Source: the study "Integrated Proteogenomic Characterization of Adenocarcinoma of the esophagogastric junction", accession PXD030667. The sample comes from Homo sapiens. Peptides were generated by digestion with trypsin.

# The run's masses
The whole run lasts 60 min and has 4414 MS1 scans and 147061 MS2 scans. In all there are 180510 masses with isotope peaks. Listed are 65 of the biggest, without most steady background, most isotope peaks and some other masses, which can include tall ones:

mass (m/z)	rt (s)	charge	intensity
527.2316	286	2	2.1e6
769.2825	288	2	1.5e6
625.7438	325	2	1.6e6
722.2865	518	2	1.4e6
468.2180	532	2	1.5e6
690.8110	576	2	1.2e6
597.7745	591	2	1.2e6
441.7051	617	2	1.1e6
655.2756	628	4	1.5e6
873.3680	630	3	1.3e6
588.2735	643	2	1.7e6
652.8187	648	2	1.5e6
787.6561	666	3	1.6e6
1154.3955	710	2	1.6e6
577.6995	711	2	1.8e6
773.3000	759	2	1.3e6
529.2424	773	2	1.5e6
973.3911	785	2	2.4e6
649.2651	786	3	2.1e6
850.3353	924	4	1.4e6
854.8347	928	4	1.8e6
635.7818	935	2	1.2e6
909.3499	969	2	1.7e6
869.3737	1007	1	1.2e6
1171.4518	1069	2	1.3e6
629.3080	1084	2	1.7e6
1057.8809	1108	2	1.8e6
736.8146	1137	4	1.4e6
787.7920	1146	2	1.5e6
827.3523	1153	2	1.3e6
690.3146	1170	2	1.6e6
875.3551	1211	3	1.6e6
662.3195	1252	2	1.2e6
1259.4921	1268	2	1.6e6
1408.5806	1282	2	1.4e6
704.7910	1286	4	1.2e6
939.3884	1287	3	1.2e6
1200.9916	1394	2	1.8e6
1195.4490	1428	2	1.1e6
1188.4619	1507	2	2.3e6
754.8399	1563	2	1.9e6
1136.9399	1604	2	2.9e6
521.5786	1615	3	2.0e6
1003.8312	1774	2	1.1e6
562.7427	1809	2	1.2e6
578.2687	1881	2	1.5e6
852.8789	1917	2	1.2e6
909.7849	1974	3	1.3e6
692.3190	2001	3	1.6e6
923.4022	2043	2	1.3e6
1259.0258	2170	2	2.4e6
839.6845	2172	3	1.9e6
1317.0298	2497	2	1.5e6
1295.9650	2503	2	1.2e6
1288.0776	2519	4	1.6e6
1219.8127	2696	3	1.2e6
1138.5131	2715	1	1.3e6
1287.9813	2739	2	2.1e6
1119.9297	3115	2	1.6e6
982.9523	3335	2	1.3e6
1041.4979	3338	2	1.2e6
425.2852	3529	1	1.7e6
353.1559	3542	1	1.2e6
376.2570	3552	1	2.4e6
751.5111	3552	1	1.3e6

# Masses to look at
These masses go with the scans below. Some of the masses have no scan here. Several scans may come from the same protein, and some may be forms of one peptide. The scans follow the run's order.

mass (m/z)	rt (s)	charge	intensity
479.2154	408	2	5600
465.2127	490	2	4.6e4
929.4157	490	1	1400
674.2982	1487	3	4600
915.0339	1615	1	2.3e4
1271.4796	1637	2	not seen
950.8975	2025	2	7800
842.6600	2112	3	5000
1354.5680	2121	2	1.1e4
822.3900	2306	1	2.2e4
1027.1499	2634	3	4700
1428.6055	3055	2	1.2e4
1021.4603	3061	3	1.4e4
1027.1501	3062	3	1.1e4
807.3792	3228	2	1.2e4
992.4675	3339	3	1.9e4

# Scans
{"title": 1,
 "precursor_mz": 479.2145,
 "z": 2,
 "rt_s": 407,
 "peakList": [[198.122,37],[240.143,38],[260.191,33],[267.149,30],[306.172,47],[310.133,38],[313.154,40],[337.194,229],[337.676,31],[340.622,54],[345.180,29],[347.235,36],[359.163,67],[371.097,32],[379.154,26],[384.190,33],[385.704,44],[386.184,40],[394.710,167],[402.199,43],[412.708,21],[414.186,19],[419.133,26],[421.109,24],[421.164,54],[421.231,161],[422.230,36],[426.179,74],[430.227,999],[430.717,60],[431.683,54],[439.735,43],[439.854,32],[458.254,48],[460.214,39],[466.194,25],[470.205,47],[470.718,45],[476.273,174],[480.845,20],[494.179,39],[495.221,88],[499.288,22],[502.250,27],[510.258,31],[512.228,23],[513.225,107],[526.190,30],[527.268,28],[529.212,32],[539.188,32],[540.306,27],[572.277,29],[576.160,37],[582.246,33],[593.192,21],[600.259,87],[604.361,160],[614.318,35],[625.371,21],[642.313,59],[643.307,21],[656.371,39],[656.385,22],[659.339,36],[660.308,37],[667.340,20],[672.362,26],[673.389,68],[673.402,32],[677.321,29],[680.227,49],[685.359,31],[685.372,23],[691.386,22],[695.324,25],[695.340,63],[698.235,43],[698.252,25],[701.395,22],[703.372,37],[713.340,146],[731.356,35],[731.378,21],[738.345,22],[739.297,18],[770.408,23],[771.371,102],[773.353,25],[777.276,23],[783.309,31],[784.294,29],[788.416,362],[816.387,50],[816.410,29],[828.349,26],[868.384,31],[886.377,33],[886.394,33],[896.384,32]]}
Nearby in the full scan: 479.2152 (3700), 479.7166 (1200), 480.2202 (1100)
Annotated peaks: {"y3 +SLK": 347.24, "y4 +E": 476.27, "y5 +K": 604.36, "y6 +S[+79.9663]": 771.37, "y6++": 386.18, "y7 +D": 886.39, "b6": 698.24, "y4-H2O": 458.25, "y6-H3PO4": 673.39, "y6-H3PO4++": 337.19, "y7-H3PO4": 788.42, "y7-H2O": 868.38, "y7-H3PO4++": 394.71, "b4-H3PO4": 384.19, "b5-H3PO4": 513.23, "b5-H2O": 593.19, "b6-H3PO4": 600.26, "b6-H2O": 680.23, "b6-H2O++": 340.62, "b7-H3PO4": 713.34, "p-H3PO4++": 430.23, "p-H2O++": 470.21, "internal KES": 345.18}
Likeliest peptide: ADS[+79.9663]KESLK
Conf.: 0.99
Source protein: Microtubule-associated protein 1A (MAP1A, P78559)

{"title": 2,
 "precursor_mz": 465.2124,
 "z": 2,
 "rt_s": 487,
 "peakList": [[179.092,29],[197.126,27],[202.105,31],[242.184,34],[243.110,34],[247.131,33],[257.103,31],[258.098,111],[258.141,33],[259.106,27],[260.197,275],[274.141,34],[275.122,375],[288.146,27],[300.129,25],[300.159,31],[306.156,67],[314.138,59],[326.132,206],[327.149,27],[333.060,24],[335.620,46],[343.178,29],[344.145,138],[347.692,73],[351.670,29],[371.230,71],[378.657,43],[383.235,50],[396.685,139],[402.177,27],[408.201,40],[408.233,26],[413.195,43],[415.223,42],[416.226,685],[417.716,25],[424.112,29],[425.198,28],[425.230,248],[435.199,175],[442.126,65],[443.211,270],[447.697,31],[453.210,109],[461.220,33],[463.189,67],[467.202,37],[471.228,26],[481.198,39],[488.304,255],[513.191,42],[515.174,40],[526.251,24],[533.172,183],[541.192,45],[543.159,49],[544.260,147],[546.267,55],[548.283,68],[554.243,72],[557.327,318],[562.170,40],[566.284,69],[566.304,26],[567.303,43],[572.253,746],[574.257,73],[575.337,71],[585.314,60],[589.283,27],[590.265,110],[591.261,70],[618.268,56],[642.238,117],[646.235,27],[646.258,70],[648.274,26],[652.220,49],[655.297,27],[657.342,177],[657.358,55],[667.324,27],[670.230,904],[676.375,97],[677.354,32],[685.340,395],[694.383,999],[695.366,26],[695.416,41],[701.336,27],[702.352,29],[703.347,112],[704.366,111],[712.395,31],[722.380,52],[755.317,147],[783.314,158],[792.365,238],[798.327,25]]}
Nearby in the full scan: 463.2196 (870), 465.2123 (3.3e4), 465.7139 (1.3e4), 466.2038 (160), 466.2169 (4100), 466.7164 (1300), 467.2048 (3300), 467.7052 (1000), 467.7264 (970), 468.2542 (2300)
Annotated peaks: {"y2 +IK": 260.20, "y4 +VE": 488.30, "y5 +S[+79.9663]": 655.30, "y6 +H": 792.37, "y6++": 396.69, "b2 +HH": 275.12, "b3 +S[+79.9663]": 442.13, "b4 +V": 541.19, "b5 +E": 670.23, "b5++": 335.62, "b6 +I": 783.31, "y2-H2O": 242.18, "y3-H2O": 371.23, "y5-H3PO4": 557.33, "y6-H3PO4": 694.38, "y6-H3PO4++": 347.69, "b3-H3PO4": 344.15, "b3-H2O": 424.11, "b4-H3PO4": 443.21, "b5-H3PO4": 572.25, "b5-H2O": 652.22, "b6-H3PO4": 685.34, "b6-H3PO4++": 343.18, "a2": 247.13, "a5": 642.24, "a6": 755.32, "p-H3PO4++": 416.23, "internal HS[+79.9663]VE": 533.17}
Likeliest peptide: HHS[+79.9663]VEIK
Conf.: 0.99
Source protein: Scaffold attachment factor B2 (SAFB2, Q14151)

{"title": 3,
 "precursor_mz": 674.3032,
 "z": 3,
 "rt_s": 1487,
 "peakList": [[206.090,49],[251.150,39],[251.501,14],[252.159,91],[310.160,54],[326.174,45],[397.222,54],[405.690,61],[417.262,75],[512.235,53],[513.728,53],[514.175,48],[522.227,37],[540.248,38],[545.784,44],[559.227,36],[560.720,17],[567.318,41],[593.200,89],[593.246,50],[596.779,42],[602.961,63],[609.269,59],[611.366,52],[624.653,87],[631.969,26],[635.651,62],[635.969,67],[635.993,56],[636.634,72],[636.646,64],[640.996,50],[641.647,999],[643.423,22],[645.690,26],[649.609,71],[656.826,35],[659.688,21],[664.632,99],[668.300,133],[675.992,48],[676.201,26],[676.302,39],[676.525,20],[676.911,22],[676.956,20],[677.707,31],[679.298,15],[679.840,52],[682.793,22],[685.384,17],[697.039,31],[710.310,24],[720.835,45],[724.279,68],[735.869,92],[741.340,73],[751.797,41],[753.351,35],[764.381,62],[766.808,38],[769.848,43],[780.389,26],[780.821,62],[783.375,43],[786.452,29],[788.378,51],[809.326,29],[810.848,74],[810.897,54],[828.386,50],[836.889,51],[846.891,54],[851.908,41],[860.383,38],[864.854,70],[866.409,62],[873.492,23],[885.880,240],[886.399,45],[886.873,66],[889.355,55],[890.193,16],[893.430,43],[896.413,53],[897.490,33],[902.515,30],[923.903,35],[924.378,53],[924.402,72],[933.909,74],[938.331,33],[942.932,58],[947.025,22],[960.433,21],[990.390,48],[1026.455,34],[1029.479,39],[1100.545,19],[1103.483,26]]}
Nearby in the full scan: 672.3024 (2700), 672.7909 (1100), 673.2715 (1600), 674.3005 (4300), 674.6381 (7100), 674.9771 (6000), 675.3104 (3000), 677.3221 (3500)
Annotated peaks: {"y6": 783.38, "y12++": 741.34, "y14++ +SS": 828.39, "y15++ +D": 885.88, "b2 +HL": 251.15, "b5 +DSS": 540.25, "b9": 1026.46, "b9++": 513.73, "b16++": 923.90, "y8-H3PO4": 897.49, "y13-H3PO4++": 735.87, "y15-H3PO4++": 836.89, "y16-H3PO4++": 893.43, "y16-NH3++": 933.91, "b5-H2O": 522.23, "b6-H2O": 609.27, "b7-NH3": 724.28, "b15-H3PO4++": 810.90, "p-H3PO4+++": 641.65, "p-H2O+++": 668.30, "b16++ M+1": 924.40}
Likeliest peptide: HLDSSSNERPDIS[+79.9663]SIQR
Conf.: 0.55
Other possibilities: HLDSSSNERPDISS[+79.9663]IQR, 0.45
The fragments leave the site open.
Source protein: Cytosolic purine 5'-nucleotidase (NT5C2, P49902)

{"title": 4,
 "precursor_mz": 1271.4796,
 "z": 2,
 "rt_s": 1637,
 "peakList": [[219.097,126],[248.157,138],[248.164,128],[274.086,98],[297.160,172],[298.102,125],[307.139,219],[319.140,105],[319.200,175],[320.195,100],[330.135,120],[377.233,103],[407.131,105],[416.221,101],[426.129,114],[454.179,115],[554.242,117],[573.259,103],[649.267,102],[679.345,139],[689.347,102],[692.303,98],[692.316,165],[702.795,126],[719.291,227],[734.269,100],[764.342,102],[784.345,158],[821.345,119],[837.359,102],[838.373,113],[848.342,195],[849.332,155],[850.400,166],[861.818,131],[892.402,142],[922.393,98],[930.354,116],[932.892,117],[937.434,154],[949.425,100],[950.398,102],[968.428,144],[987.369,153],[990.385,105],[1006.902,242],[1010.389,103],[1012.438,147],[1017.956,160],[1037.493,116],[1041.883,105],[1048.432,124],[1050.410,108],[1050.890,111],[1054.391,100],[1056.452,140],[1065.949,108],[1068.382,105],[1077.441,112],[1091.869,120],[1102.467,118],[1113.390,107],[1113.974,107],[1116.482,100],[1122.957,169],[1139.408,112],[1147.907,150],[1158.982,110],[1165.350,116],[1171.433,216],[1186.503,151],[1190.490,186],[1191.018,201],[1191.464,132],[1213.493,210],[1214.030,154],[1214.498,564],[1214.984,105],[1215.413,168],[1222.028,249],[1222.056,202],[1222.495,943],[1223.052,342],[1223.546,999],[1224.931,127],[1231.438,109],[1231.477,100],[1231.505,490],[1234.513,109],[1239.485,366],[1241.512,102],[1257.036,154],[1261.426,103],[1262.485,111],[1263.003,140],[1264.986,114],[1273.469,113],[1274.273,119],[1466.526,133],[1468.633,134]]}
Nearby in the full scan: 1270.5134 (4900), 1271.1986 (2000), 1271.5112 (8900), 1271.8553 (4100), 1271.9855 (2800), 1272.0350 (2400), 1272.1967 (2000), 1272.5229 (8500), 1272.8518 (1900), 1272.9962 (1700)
Annotated peaks: {"y2 +TK": 248.16, "y3 +A": 319.20, "y6 +EED": 692.32, "y7 +E": 821.35, "y8 +E": 950.40, "y12": 1466.53, "y19++": 1171.43, "b6": 719.29, "b7 +E": 848.34, "b10 +EVH": 1213.49, "b19++": 1147.91, "y4-H2O": 416.22, "y10-NH3": 1215.41, "y11-H3PO4": 1231.51, "y17-NH3++": 1041.88, "b5-H2O": 554.24, "p-H3PO4++": 1222.50, "p-CH4SO++": 1239.49, "p-H2O++": 1262.49}
Likeliest peptide: AELEEM[+15.9949]EEVHPS[+79.9663]DEEEEDATK
Conf.: 0.99
Source protein: Microtubule-associated protein 1A (MAP1A, P78559)

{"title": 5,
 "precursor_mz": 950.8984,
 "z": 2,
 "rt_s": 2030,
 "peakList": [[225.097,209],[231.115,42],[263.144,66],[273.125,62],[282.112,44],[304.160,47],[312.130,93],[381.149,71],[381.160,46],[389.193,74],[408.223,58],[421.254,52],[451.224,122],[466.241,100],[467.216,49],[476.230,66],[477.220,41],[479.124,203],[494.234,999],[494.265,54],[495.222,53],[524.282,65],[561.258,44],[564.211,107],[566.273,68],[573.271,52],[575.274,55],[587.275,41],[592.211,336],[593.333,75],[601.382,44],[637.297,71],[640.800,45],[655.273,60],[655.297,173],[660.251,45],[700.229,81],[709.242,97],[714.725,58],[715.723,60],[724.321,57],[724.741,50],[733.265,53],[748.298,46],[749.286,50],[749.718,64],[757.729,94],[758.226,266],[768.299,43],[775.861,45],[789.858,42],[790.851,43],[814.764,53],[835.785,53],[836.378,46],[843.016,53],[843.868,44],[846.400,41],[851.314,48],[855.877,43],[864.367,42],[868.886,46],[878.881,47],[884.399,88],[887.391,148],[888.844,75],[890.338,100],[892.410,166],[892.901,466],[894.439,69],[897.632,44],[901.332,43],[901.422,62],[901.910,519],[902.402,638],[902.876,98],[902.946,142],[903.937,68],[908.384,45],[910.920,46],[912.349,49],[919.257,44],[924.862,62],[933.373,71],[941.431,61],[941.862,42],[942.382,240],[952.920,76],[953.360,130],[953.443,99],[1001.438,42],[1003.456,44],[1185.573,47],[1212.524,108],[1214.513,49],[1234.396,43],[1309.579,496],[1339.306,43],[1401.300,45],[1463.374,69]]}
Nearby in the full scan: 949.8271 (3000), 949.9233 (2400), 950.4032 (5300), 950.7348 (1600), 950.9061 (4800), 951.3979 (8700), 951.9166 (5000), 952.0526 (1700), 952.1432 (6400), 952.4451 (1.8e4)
Annotated peaks: {"y2 +ER": 304.16, "y3 +F": 451.22, "y5 +AD": 637.30, "y7 +SY": 887.39, "y8 +N": 1001.44, "y10 +PN": 1212.52, "y11 +P": 1309.58, "y11++": 655.30, "b2 +SH": 225.10, "b3 +S": 312.13, "b4 +S[+79.9663]": 479.12, "b5 +L": 592.21, "y14-H3PO4++": 789.86, "b4-H3PO4": 381.15, "b5-H3PO4": 494.23, "b7-H2O": 768.30, "b10-H3PO4": 1003.46, "p-H3PO4++": 901.91, "p-NH3++": 942.38}
Likeliest peptide: SHSS[+79.9663]LPPNNSYADFER
Conf.: 0.95
Source protein: Death-associated protein kinase 3 (DAPK3, O43293)

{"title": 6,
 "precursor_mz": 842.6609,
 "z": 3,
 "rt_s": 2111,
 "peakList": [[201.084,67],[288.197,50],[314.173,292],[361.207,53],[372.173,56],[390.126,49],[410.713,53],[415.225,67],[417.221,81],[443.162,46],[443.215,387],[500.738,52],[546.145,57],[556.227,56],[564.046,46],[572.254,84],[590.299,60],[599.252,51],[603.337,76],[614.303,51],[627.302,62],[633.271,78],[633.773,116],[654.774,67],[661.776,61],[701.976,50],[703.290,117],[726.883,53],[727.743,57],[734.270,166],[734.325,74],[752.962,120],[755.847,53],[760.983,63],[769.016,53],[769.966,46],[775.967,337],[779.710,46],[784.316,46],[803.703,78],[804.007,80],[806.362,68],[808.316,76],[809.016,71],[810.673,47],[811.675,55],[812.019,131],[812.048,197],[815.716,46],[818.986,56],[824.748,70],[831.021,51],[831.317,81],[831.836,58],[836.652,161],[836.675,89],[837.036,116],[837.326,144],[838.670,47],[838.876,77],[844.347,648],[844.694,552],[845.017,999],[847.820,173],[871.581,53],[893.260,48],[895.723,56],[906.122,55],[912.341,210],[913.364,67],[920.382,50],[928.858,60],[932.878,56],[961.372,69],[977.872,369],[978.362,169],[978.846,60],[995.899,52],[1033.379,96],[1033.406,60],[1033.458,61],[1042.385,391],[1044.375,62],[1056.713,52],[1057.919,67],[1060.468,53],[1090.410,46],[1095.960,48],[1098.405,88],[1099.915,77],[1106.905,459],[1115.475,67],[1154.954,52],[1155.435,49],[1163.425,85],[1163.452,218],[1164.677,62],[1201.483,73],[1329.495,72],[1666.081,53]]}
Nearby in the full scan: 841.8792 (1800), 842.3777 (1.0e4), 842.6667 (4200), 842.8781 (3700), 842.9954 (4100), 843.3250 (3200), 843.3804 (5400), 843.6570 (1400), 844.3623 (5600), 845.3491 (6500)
Annotated peaks: {"y11": 1329.50, "y14++ +EVH": 847.82, "y15++ +E": 912.34, "y16++ +M": 977.87, "y17++ +E": 1042.39, "y18++ +E": 1106.91, "y19++ +L": 1163.45, "y19+++": 775.97, "y20+++ +E": 818.99, "b2 +AE": 201.08, "b3 +L": 314.17, "b4 +E": 443.22, "b5 +E": 572.25, "b6 +M": 703.29, "b8 +EE": 961.37, "b9 +V": 1060.47, "b10++ +H": 599.25, "b19++": 1099.92, "y13-H3PO4++": 734.33, "y17-H2O++": 1033.38, "y18-H3PO4++": 1057.92, "y18-NH3++": 1098.41, "y19-NH3++": 1154.95, "p-H2O+++": 836.65, "internal ELE": 372.17}
Likeliest peptide: AELEEMEEVHPSDEEEEDAT[+79.9663]K
Conf.: 0.60
Other possibilities: AELEEMEEVHPS[+79.9663]DEEEEDATK, 0.40
The fragments leave the site open.
Source protein: Microtubule-associated protein 1A (MAP1A, P78559)

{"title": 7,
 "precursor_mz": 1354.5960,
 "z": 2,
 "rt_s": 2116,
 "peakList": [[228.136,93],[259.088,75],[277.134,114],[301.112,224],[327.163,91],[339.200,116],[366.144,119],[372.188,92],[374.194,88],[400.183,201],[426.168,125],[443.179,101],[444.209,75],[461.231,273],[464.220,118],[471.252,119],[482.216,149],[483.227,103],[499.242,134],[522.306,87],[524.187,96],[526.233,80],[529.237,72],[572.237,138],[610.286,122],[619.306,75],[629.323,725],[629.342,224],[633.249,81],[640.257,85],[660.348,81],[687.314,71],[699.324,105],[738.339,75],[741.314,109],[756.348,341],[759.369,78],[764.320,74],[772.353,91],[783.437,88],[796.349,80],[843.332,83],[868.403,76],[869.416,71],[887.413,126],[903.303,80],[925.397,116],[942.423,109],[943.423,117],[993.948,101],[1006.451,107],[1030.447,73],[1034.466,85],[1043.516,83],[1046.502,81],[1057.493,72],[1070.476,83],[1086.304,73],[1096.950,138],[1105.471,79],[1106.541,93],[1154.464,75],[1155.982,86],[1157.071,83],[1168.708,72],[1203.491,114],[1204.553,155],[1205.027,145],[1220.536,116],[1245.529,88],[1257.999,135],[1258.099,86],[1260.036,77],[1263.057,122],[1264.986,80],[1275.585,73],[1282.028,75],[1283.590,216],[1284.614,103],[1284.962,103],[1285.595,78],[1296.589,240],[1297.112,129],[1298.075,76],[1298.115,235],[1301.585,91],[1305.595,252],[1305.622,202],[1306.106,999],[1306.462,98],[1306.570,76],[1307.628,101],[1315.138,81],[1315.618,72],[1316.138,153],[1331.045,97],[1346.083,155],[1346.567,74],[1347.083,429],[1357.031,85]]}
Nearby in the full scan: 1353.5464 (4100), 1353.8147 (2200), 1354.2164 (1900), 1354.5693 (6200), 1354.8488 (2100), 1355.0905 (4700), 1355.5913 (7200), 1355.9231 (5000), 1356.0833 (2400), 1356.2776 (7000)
Annotated peaks: {"y4": 461.23, "y6 +PA": 629.32, "y8 +EE": 887.41, "y9 +R": 1043.52, "y18++": 1105.47, "y20++ +VV": 1204.55, "b3 +GQD": 301.11, "b4 +V": 400.18, "b5 +V": 499.24, "b7 +QE": 756.35, "b8 +W": 942.42, "b9 +Q": 1070.48, "y4-NH3": 444.21, "y8-H2O": 869.42, "y18-NH3++": 1096.95, "b5-NH3": 482.22, "b6-NH3": 610.29, "b7-H2O": 738.34, "b8-NH3": 925.40, "a4": 372.19, "a5": 471.25, "p-H3PO4++": 1305.60, "p-NH3++": 1346.08, "b8 M+1": 943.42}
Likeliest peptide: GQDVVQEWQETS[+79.9663]PTREEPAGEQK
Conf.: 0.55
Other possibilities: GQDVVQEWQET[+79.9663]SPTREEPAGEQK, 0.20; GQDVVQEWQETSPT[+79.9663]REEPAGEQK, 0.15
The fragments leave the site open.
Source protein: Microtubule-associated protein 1A (MAP1A, P78559)

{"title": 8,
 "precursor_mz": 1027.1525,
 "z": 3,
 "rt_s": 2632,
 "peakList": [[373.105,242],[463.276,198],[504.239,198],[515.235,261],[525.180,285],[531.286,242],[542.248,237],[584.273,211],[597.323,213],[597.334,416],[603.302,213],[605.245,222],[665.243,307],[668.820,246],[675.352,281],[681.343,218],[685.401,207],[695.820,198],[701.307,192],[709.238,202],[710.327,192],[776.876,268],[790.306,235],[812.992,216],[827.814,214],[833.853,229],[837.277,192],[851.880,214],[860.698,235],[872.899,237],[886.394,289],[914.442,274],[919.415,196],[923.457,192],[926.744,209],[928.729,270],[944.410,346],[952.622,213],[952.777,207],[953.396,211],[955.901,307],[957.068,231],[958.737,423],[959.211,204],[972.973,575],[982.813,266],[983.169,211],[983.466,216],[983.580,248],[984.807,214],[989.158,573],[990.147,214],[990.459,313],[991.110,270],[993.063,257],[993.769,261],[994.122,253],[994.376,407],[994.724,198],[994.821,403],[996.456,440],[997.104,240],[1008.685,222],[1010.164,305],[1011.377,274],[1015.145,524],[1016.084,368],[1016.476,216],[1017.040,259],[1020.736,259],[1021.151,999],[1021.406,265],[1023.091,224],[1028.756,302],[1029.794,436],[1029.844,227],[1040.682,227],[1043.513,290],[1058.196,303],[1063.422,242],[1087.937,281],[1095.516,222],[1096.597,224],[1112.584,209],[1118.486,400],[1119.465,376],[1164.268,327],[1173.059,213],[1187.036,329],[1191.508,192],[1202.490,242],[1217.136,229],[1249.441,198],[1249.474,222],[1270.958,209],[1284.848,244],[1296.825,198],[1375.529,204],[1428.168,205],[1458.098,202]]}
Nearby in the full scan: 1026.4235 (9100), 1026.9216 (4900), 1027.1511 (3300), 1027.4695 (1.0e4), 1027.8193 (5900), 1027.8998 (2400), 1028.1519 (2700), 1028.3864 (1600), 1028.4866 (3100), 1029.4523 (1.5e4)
Annotated peaks: {"y10": 1096.60, "y11++ +P": 597.33, "y18++": 972.97, "y19++ +S": 1016.48, "y13-H3PO4++": 675.35, "b9-NH3": 944.41, "b11-NH3": 1118.49, "b14-NH3++": 701.31, "b17-NH3++": 851.88, "p-H2O+++": 1021.15}
Likeliest peptide: QPPGTQQSHSSPGEITSS[+79.9663]PQGLDNPALLR
Conf.: 0.35
Other possibilities: QPPGTQQSHSSPGEITS[+79.9663]SPQGLDNPALLR, 0.15; QPPGTQQSHSSPGEIT[+79.9663]SSPQGLDNPALLR, 0.10
The fragments leave the site open.
Source protein: Protein DDI1 homolog 2 (DDI2, Q5TDH0), if the peptide is right

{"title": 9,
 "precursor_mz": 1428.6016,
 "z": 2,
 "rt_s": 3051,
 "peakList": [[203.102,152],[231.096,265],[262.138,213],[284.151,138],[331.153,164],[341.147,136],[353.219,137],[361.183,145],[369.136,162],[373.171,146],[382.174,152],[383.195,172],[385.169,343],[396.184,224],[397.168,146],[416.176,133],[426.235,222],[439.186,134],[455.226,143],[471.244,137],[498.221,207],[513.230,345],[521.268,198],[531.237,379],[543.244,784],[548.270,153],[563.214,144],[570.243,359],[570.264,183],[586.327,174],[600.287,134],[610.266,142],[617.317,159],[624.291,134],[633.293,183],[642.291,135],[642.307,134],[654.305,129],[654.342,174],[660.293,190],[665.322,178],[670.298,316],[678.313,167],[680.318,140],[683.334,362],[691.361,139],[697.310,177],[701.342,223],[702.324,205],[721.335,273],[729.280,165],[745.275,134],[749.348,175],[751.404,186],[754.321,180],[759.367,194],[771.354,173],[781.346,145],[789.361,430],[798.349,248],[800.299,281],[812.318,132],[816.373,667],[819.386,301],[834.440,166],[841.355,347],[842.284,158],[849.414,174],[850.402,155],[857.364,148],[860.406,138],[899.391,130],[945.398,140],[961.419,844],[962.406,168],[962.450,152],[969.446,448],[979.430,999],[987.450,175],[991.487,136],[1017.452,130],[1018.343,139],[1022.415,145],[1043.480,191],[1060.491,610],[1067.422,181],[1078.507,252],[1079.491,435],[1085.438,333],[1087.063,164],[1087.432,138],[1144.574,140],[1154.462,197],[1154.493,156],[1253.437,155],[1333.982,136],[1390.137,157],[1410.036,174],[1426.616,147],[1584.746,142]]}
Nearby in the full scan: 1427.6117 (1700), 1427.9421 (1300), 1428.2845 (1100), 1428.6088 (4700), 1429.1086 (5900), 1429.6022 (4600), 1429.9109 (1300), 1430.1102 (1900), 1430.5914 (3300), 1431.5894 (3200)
Annotated peaks: {"y2 +DK": 262.14, "y6": 800.30, "y9 +PTS": 1085.44, "b2 +TE": 231.10, "b5 +ATQ": 531.24, "b7 +GL": 701.34, "b8 +D": 816.37, "b9 +Y": 979.43, "b10 +V": 1078.51, "y3-H2O": 373.17, "y6-H3PO4": 702.32, "y7-H3PO4": 789.36, "y9-H3PO4": 987.45, "y9-H2O": 1067.42, "y10-H3PO4": 1154.46, "b4-H2O": 385.17, "b5-H2O": 513.23, "b6-H2O": 570.24, "b7-H2O": 683.33, "b9-H2O": 961.42, "b9-NH3": 962.41, "b10-H2O": 1060.49, "a2": 203.10}
Likeliest peptide: TEATQGLDYVPSAGTIS[+79.9663]PTSS[+79.9663]LEEDK
Conf.: 0.80
Source protein: Microtubule-associated protein 1A (MAP1A, P78559), if the peptide is right

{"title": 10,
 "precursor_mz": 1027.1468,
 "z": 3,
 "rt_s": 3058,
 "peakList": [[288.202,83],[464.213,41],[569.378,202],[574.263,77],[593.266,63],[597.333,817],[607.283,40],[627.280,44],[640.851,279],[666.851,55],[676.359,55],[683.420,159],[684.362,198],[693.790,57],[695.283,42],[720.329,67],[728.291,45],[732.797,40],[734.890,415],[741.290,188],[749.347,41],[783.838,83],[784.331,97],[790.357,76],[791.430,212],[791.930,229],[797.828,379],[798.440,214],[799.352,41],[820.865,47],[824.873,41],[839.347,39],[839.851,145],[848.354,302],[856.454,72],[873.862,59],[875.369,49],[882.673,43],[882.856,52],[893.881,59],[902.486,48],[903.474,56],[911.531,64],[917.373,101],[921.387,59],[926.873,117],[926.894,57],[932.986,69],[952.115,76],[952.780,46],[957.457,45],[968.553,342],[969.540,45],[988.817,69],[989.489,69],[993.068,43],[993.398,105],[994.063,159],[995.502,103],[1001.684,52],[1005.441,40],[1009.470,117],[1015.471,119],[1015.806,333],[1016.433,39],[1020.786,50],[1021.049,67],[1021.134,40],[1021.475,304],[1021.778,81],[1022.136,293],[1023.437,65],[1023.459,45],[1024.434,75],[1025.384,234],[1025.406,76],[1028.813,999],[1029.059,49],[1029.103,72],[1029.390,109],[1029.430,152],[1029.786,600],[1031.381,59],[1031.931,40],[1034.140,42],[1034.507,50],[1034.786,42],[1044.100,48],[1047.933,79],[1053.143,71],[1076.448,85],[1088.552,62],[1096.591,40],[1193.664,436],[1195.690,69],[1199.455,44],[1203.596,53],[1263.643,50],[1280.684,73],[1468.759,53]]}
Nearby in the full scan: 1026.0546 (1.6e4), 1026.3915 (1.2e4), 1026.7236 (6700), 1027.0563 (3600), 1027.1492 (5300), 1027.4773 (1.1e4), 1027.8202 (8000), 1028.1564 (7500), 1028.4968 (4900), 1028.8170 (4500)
Annotated peaks: {"y2 +LR": 288.20, "y5 +PAL": 569.38, "y6 +N": 683.42, "y7 +D": 798.44, "y8 +L": 911.53, "y9 +G": 968.55, "y10 +Q": 1096.59, "y11 +P": 1193.66, "y11++": 597.33, "y12 +S": 1280.68, "y12++": 640.85, "y13++ +S": 684.36, "y14 +T": 1468.76, "y14++": 734.89, "y15++ +I": 791.43, "y18++ +PGE": 932.99, "y21++ +HSS": 1088.55, "y27+++": 952.12, "b5-NH3": 464.21, "b7-NH3": 720.33, "b14-NH3++": 741.29, "b15-NH3++": 797.83, "b16-NH3++": 848.35, "b20-NH3++": 1047.93, "b21-NH3++": 1076.45, "p-H2O+++": 1021.13, "p-NH3+++": 1021.48, "y15++ M+1": 791.93}
Likeliest peptide: QPPGTQQS[+79.9663]HSSPGEITSSPQGLDNPALLR
Conf.: 0.80
Other possibilities: QPPGTQQSHSS[+79.9663]PGEITSSPQGLDNPALLR, 0.10; QPPGTQQSHS[+79.9663]SPGEITSSPQGLDNPALLR, 0.05
The fragments leave the site open.
Source protein: Protein DDI1 homolog 2 (DDI2, Q5TDH0)

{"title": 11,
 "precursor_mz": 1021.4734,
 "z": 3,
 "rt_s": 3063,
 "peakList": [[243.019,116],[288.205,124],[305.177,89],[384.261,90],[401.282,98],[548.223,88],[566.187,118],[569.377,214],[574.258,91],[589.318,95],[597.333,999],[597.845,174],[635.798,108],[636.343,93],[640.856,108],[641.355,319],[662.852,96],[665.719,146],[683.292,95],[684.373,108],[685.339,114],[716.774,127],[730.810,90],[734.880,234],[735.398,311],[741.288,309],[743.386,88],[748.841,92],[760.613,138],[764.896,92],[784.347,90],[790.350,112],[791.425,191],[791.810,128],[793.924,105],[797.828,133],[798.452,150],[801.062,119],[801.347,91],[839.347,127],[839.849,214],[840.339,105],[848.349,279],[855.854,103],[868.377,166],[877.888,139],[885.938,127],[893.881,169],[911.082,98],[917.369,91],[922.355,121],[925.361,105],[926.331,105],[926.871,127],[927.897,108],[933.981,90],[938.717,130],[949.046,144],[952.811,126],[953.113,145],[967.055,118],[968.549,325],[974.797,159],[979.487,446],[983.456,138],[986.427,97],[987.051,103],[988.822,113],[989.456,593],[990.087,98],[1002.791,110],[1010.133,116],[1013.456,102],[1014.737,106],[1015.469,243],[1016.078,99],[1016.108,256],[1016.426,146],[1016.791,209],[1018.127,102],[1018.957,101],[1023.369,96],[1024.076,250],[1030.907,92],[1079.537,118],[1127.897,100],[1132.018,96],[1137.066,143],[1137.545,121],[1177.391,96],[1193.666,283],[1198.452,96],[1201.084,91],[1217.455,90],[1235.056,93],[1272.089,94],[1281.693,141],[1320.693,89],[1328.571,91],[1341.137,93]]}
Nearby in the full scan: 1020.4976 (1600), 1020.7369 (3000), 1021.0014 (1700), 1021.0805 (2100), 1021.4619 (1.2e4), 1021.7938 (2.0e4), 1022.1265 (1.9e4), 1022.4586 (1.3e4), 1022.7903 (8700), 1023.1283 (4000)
Annotated peaks: {"y2 +LR": 288.21, "y3 +L": 401.28, "y5 +PA": 569.38, "y7 +DN": 798.45, "y9 +GL": 968.55, "y11 +PQ": 1193.67, "y11++": 597.33, "y12++ +S": 640.86, "y13++ +S": 684.37, "y14++ +T": 734.88, "y15++ +I": 791.43, "b11": 1198.45, "b14++ +PGE": 741.29, "b15++ +I": 797.83, "b16++ +T": 848.35, "y3-NH3": 384.26, "y21-H3PO4++": 1079.54, "b6-H2O": 574.26, "b8-NH3": 790.35, "b10-H2O": 1013.46, "b15-H3PO4++": 748.84, "b16-H2O++": 839.35, "b16-NH3++": 839.85, "b18-NH3++": 926.87, "p-H3PO4+++": 988.82, "p-H2O+++": 1015.47}
Likeliest peptide: [-17.0265]-QPPGTQQSHSS[+79.9663]PGEITSSPQGLDNPALLR
Conf.: 0.50
Other possibilities: [-17.0265]-QPPGTQQSHS[+79.9663]SPGEITSSPQGLDNPALLR, 0.30; [-17.0265]-QPPGTQQS[+79.9663]HSSPGEITSSPQGLDNPALLR, 0.05
The fragments leave the site open.
Source protein: Protein DDI1 homolog 2 (DDI2, Q5TDH0)

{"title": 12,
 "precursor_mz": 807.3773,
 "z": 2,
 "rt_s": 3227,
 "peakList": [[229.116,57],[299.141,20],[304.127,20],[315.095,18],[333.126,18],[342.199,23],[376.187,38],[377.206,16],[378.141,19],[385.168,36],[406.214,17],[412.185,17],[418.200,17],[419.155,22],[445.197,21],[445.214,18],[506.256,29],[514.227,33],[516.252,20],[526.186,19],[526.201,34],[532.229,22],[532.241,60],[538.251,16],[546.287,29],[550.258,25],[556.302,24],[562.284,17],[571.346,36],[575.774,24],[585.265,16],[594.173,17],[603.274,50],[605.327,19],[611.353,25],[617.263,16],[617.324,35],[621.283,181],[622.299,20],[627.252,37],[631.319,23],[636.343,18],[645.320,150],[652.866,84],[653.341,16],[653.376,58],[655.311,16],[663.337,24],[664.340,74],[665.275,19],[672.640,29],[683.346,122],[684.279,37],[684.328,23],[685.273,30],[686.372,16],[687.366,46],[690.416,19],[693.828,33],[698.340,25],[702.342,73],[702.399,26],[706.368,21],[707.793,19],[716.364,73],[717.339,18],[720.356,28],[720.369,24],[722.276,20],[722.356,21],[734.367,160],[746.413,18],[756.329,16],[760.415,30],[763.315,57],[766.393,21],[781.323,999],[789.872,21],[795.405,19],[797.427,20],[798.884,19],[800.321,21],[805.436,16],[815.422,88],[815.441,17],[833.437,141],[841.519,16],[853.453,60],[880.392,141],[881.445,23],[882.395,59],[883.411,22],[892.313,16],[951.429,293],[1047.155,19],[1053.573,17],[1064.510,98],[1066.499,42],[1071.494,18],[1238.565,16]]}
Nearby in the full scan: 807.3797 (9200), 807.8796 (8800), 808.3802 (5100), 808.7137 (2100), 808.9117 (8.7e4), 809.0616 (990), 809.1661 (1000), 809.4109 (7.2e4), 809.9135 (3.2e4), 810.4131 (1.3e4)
Annotated peaks: {"y4": 526.20, "y5 +T": 627.25, "y6 +G": 684.28, "y7 +P": 781.32, "y8 +V": 880.39, "y9 +A": 951.43, "y10 +I": 1064.51, "y12 +SS": 1238.57, "b2 +ID": 229.12, "b3 +F": 376.19, "b5 +SS": 550.26, "b6 +I": 663.34, "b7 +A": 734.37, "b8 +V": 833.44, "y7-H3PO4": 683.35, "y7-H2O": 763.32, "y9-H3PO4": 853.45, "y11-H3PO4": 1053.57, "y13-H2O++": 684.33, "b4-H2O": 445.21, "b5-H2O": 532.24, "b6-H2O": 645.32, "b7-H2O": 716.36, "b8-H2O": 815.42, "p-NH3++": 798.88}
Likeliest peptide: IDFSSIAVPGTSS[+79.9663]PR
Conf.: 0.75
Other possibilities: IDFSSIAVPGTS[+79.9663]SPR, 0.20
The fragments leave the site open.
Source protein: Protein DDI1 homolog 2 (DDI2, Q5TDH0)

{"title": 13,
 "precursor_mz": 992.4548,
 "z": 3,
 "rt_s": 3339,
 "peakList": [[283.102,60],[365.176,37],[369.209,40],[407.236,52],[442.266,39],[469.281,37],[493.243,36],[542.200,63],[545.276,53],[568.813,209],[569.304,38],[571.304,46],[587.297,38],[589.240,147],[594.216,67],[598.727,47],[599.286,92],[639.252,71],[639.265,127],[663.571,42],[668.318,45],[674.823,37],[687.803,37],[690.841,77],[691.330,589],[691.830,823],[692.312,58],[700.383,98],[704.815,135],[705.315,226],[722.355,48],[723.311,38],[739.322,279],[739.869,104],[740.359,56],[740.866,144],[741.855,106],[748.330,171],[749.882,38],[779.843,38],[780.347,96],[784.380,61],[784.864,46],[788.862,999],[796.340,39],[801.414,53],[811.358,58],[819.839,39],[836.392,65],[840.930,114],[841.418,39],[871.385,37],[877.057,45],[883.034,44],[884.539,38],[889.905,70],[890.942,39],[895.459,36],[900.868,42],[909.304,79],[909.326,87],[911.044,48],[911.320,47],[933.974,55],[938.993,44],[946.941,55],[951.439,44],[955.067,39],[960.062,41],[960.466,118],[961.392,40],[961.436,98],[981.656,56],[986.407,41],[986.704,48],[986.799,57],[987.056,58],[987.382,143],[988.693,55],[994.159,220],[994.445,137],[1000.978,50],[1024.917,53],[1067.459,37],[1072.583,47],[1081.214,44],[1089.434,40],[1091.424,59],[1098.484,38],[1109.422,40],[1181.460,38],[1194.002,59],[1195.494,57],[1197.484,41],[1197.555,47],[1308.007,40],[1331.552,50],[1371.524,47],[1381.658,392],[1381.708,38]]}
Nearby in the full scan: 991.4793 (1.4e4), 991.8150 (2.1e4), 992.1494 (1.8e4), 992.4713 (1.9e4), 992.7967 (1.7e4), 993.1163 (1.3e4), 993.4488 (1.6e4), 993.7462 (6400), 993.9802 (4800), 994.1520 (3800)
Annotated peaks: {"y4": 442.27, "y5 +E": 571.30, "y9++": 493.24, "y11 +PD": 1197.56, "y11++": 599.29, "y13 +PS": 1381.66, "y13++": 691.33, "y14++ +V": 740.87, "y15++ +S": 784.38, "y16++ +L": 840.93, "y18++ +SV": 933.97, "b5": 594.22, "b8 +DAE": 909.33, "b10 +SL": 1109.42, "b8-H3PO4": 811.36, "b10-H2O": 1091.42, "b11-H3PO4": 1098.48, "p-NH3+++": 986.80, "y13++ M+1": 691.83}
Likeliest peptide: SLS[+79.9663]PEDAESLSVLSVPSPDTANQEPTPK
Conf.: 0.50
Other possibilities: S[+79.9663]LSPEDAESLSVLSVPSPDTANQEPTPK, 0.35
The fragments leave the site open.
Source protein: Microtubule-associated protein 1A (MAP1A, P78559)

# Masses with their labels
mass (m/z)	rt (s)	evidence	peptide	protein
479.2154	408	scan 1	ADS[+79.9663]KESLK	MAP1A
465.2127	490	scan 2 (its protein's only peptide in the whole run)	HHS[+79.9663]VEIK	SAFB2 (rests on one peptide)
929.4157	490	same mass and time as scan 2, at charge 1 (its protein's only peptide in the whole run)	HHS[+79.9663]VEIK	SAFB2 (rests on one peptide)
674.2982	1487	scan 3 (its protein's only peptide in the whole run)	HLDSSSNERPDIS[+79.9663]SIQR (site uncertain)	NT5C2 (rests on one peptide)
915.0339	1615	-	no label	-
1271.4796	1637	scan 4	AELEEM[+15.9949]EEVHPS[+79.9663]DEEEEDATK	MAP1A
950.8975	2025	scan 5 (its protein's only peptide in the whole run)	SHSS[+79.9663]LPPNNSYADFER	DAPK3 (rests on one peptide)
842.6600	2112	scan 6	AELEEMEEVHPSDEEEEDAT[+79.9663]K (site uncertain)	MAP1A
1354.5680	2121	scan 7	GQDVVQEWQETS[+79.9663]PTREEPAGEQK (site uncertain)	MAP1A
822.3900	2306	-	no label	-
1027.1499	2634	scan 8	QPPGTQQSHSSPGEITSS[+79.9663]PQGLDNPALLR (only a guess)	DDI2, if the peptide is right
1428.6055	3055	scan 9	TEATQGLDYVPSAGTIS[+79.9663]PTSS[+79.9663]LEEDK (uncertain)	MAP1A, if the peptide is right
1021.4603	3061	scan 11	[-17.0265]-QPPGTQQSHSS[+79.9663]PGEITSSPQGLDNPALLR (site uncertain)	DDI2
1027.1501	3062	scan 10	QPPGTQQS[+79.9663]HSSPGEITSSPQGLDNPALLR (site uncertain)	DDI2
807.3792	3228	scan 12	IDFSSIAVPGTSS[+79.9663]PR (site uncertain)	DDI2
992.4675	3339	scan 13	SLS[+79.9663]PEDAESLSVLSVPSPDTANQEPTPK (site uncertain)	MAP1A

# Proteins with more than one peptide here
- Scans 1, 4, 6, 7 and 13: 4 peptides of Microtubule-associated protein 1A (MAP1A, P78559). These scans cover residues 317-324, 656-676, 1144-1171 and 1643-1665 of its 2803 residues. Scan 9 may belong here too.
- Scans 10, 11 and 12: 2 peptides of Protein DDI1 homolog 2 (DDI2, Q5TDH0). These scans cover residues 94-108 and 111-139 of its 399 residues. Scan 8 may belong here too.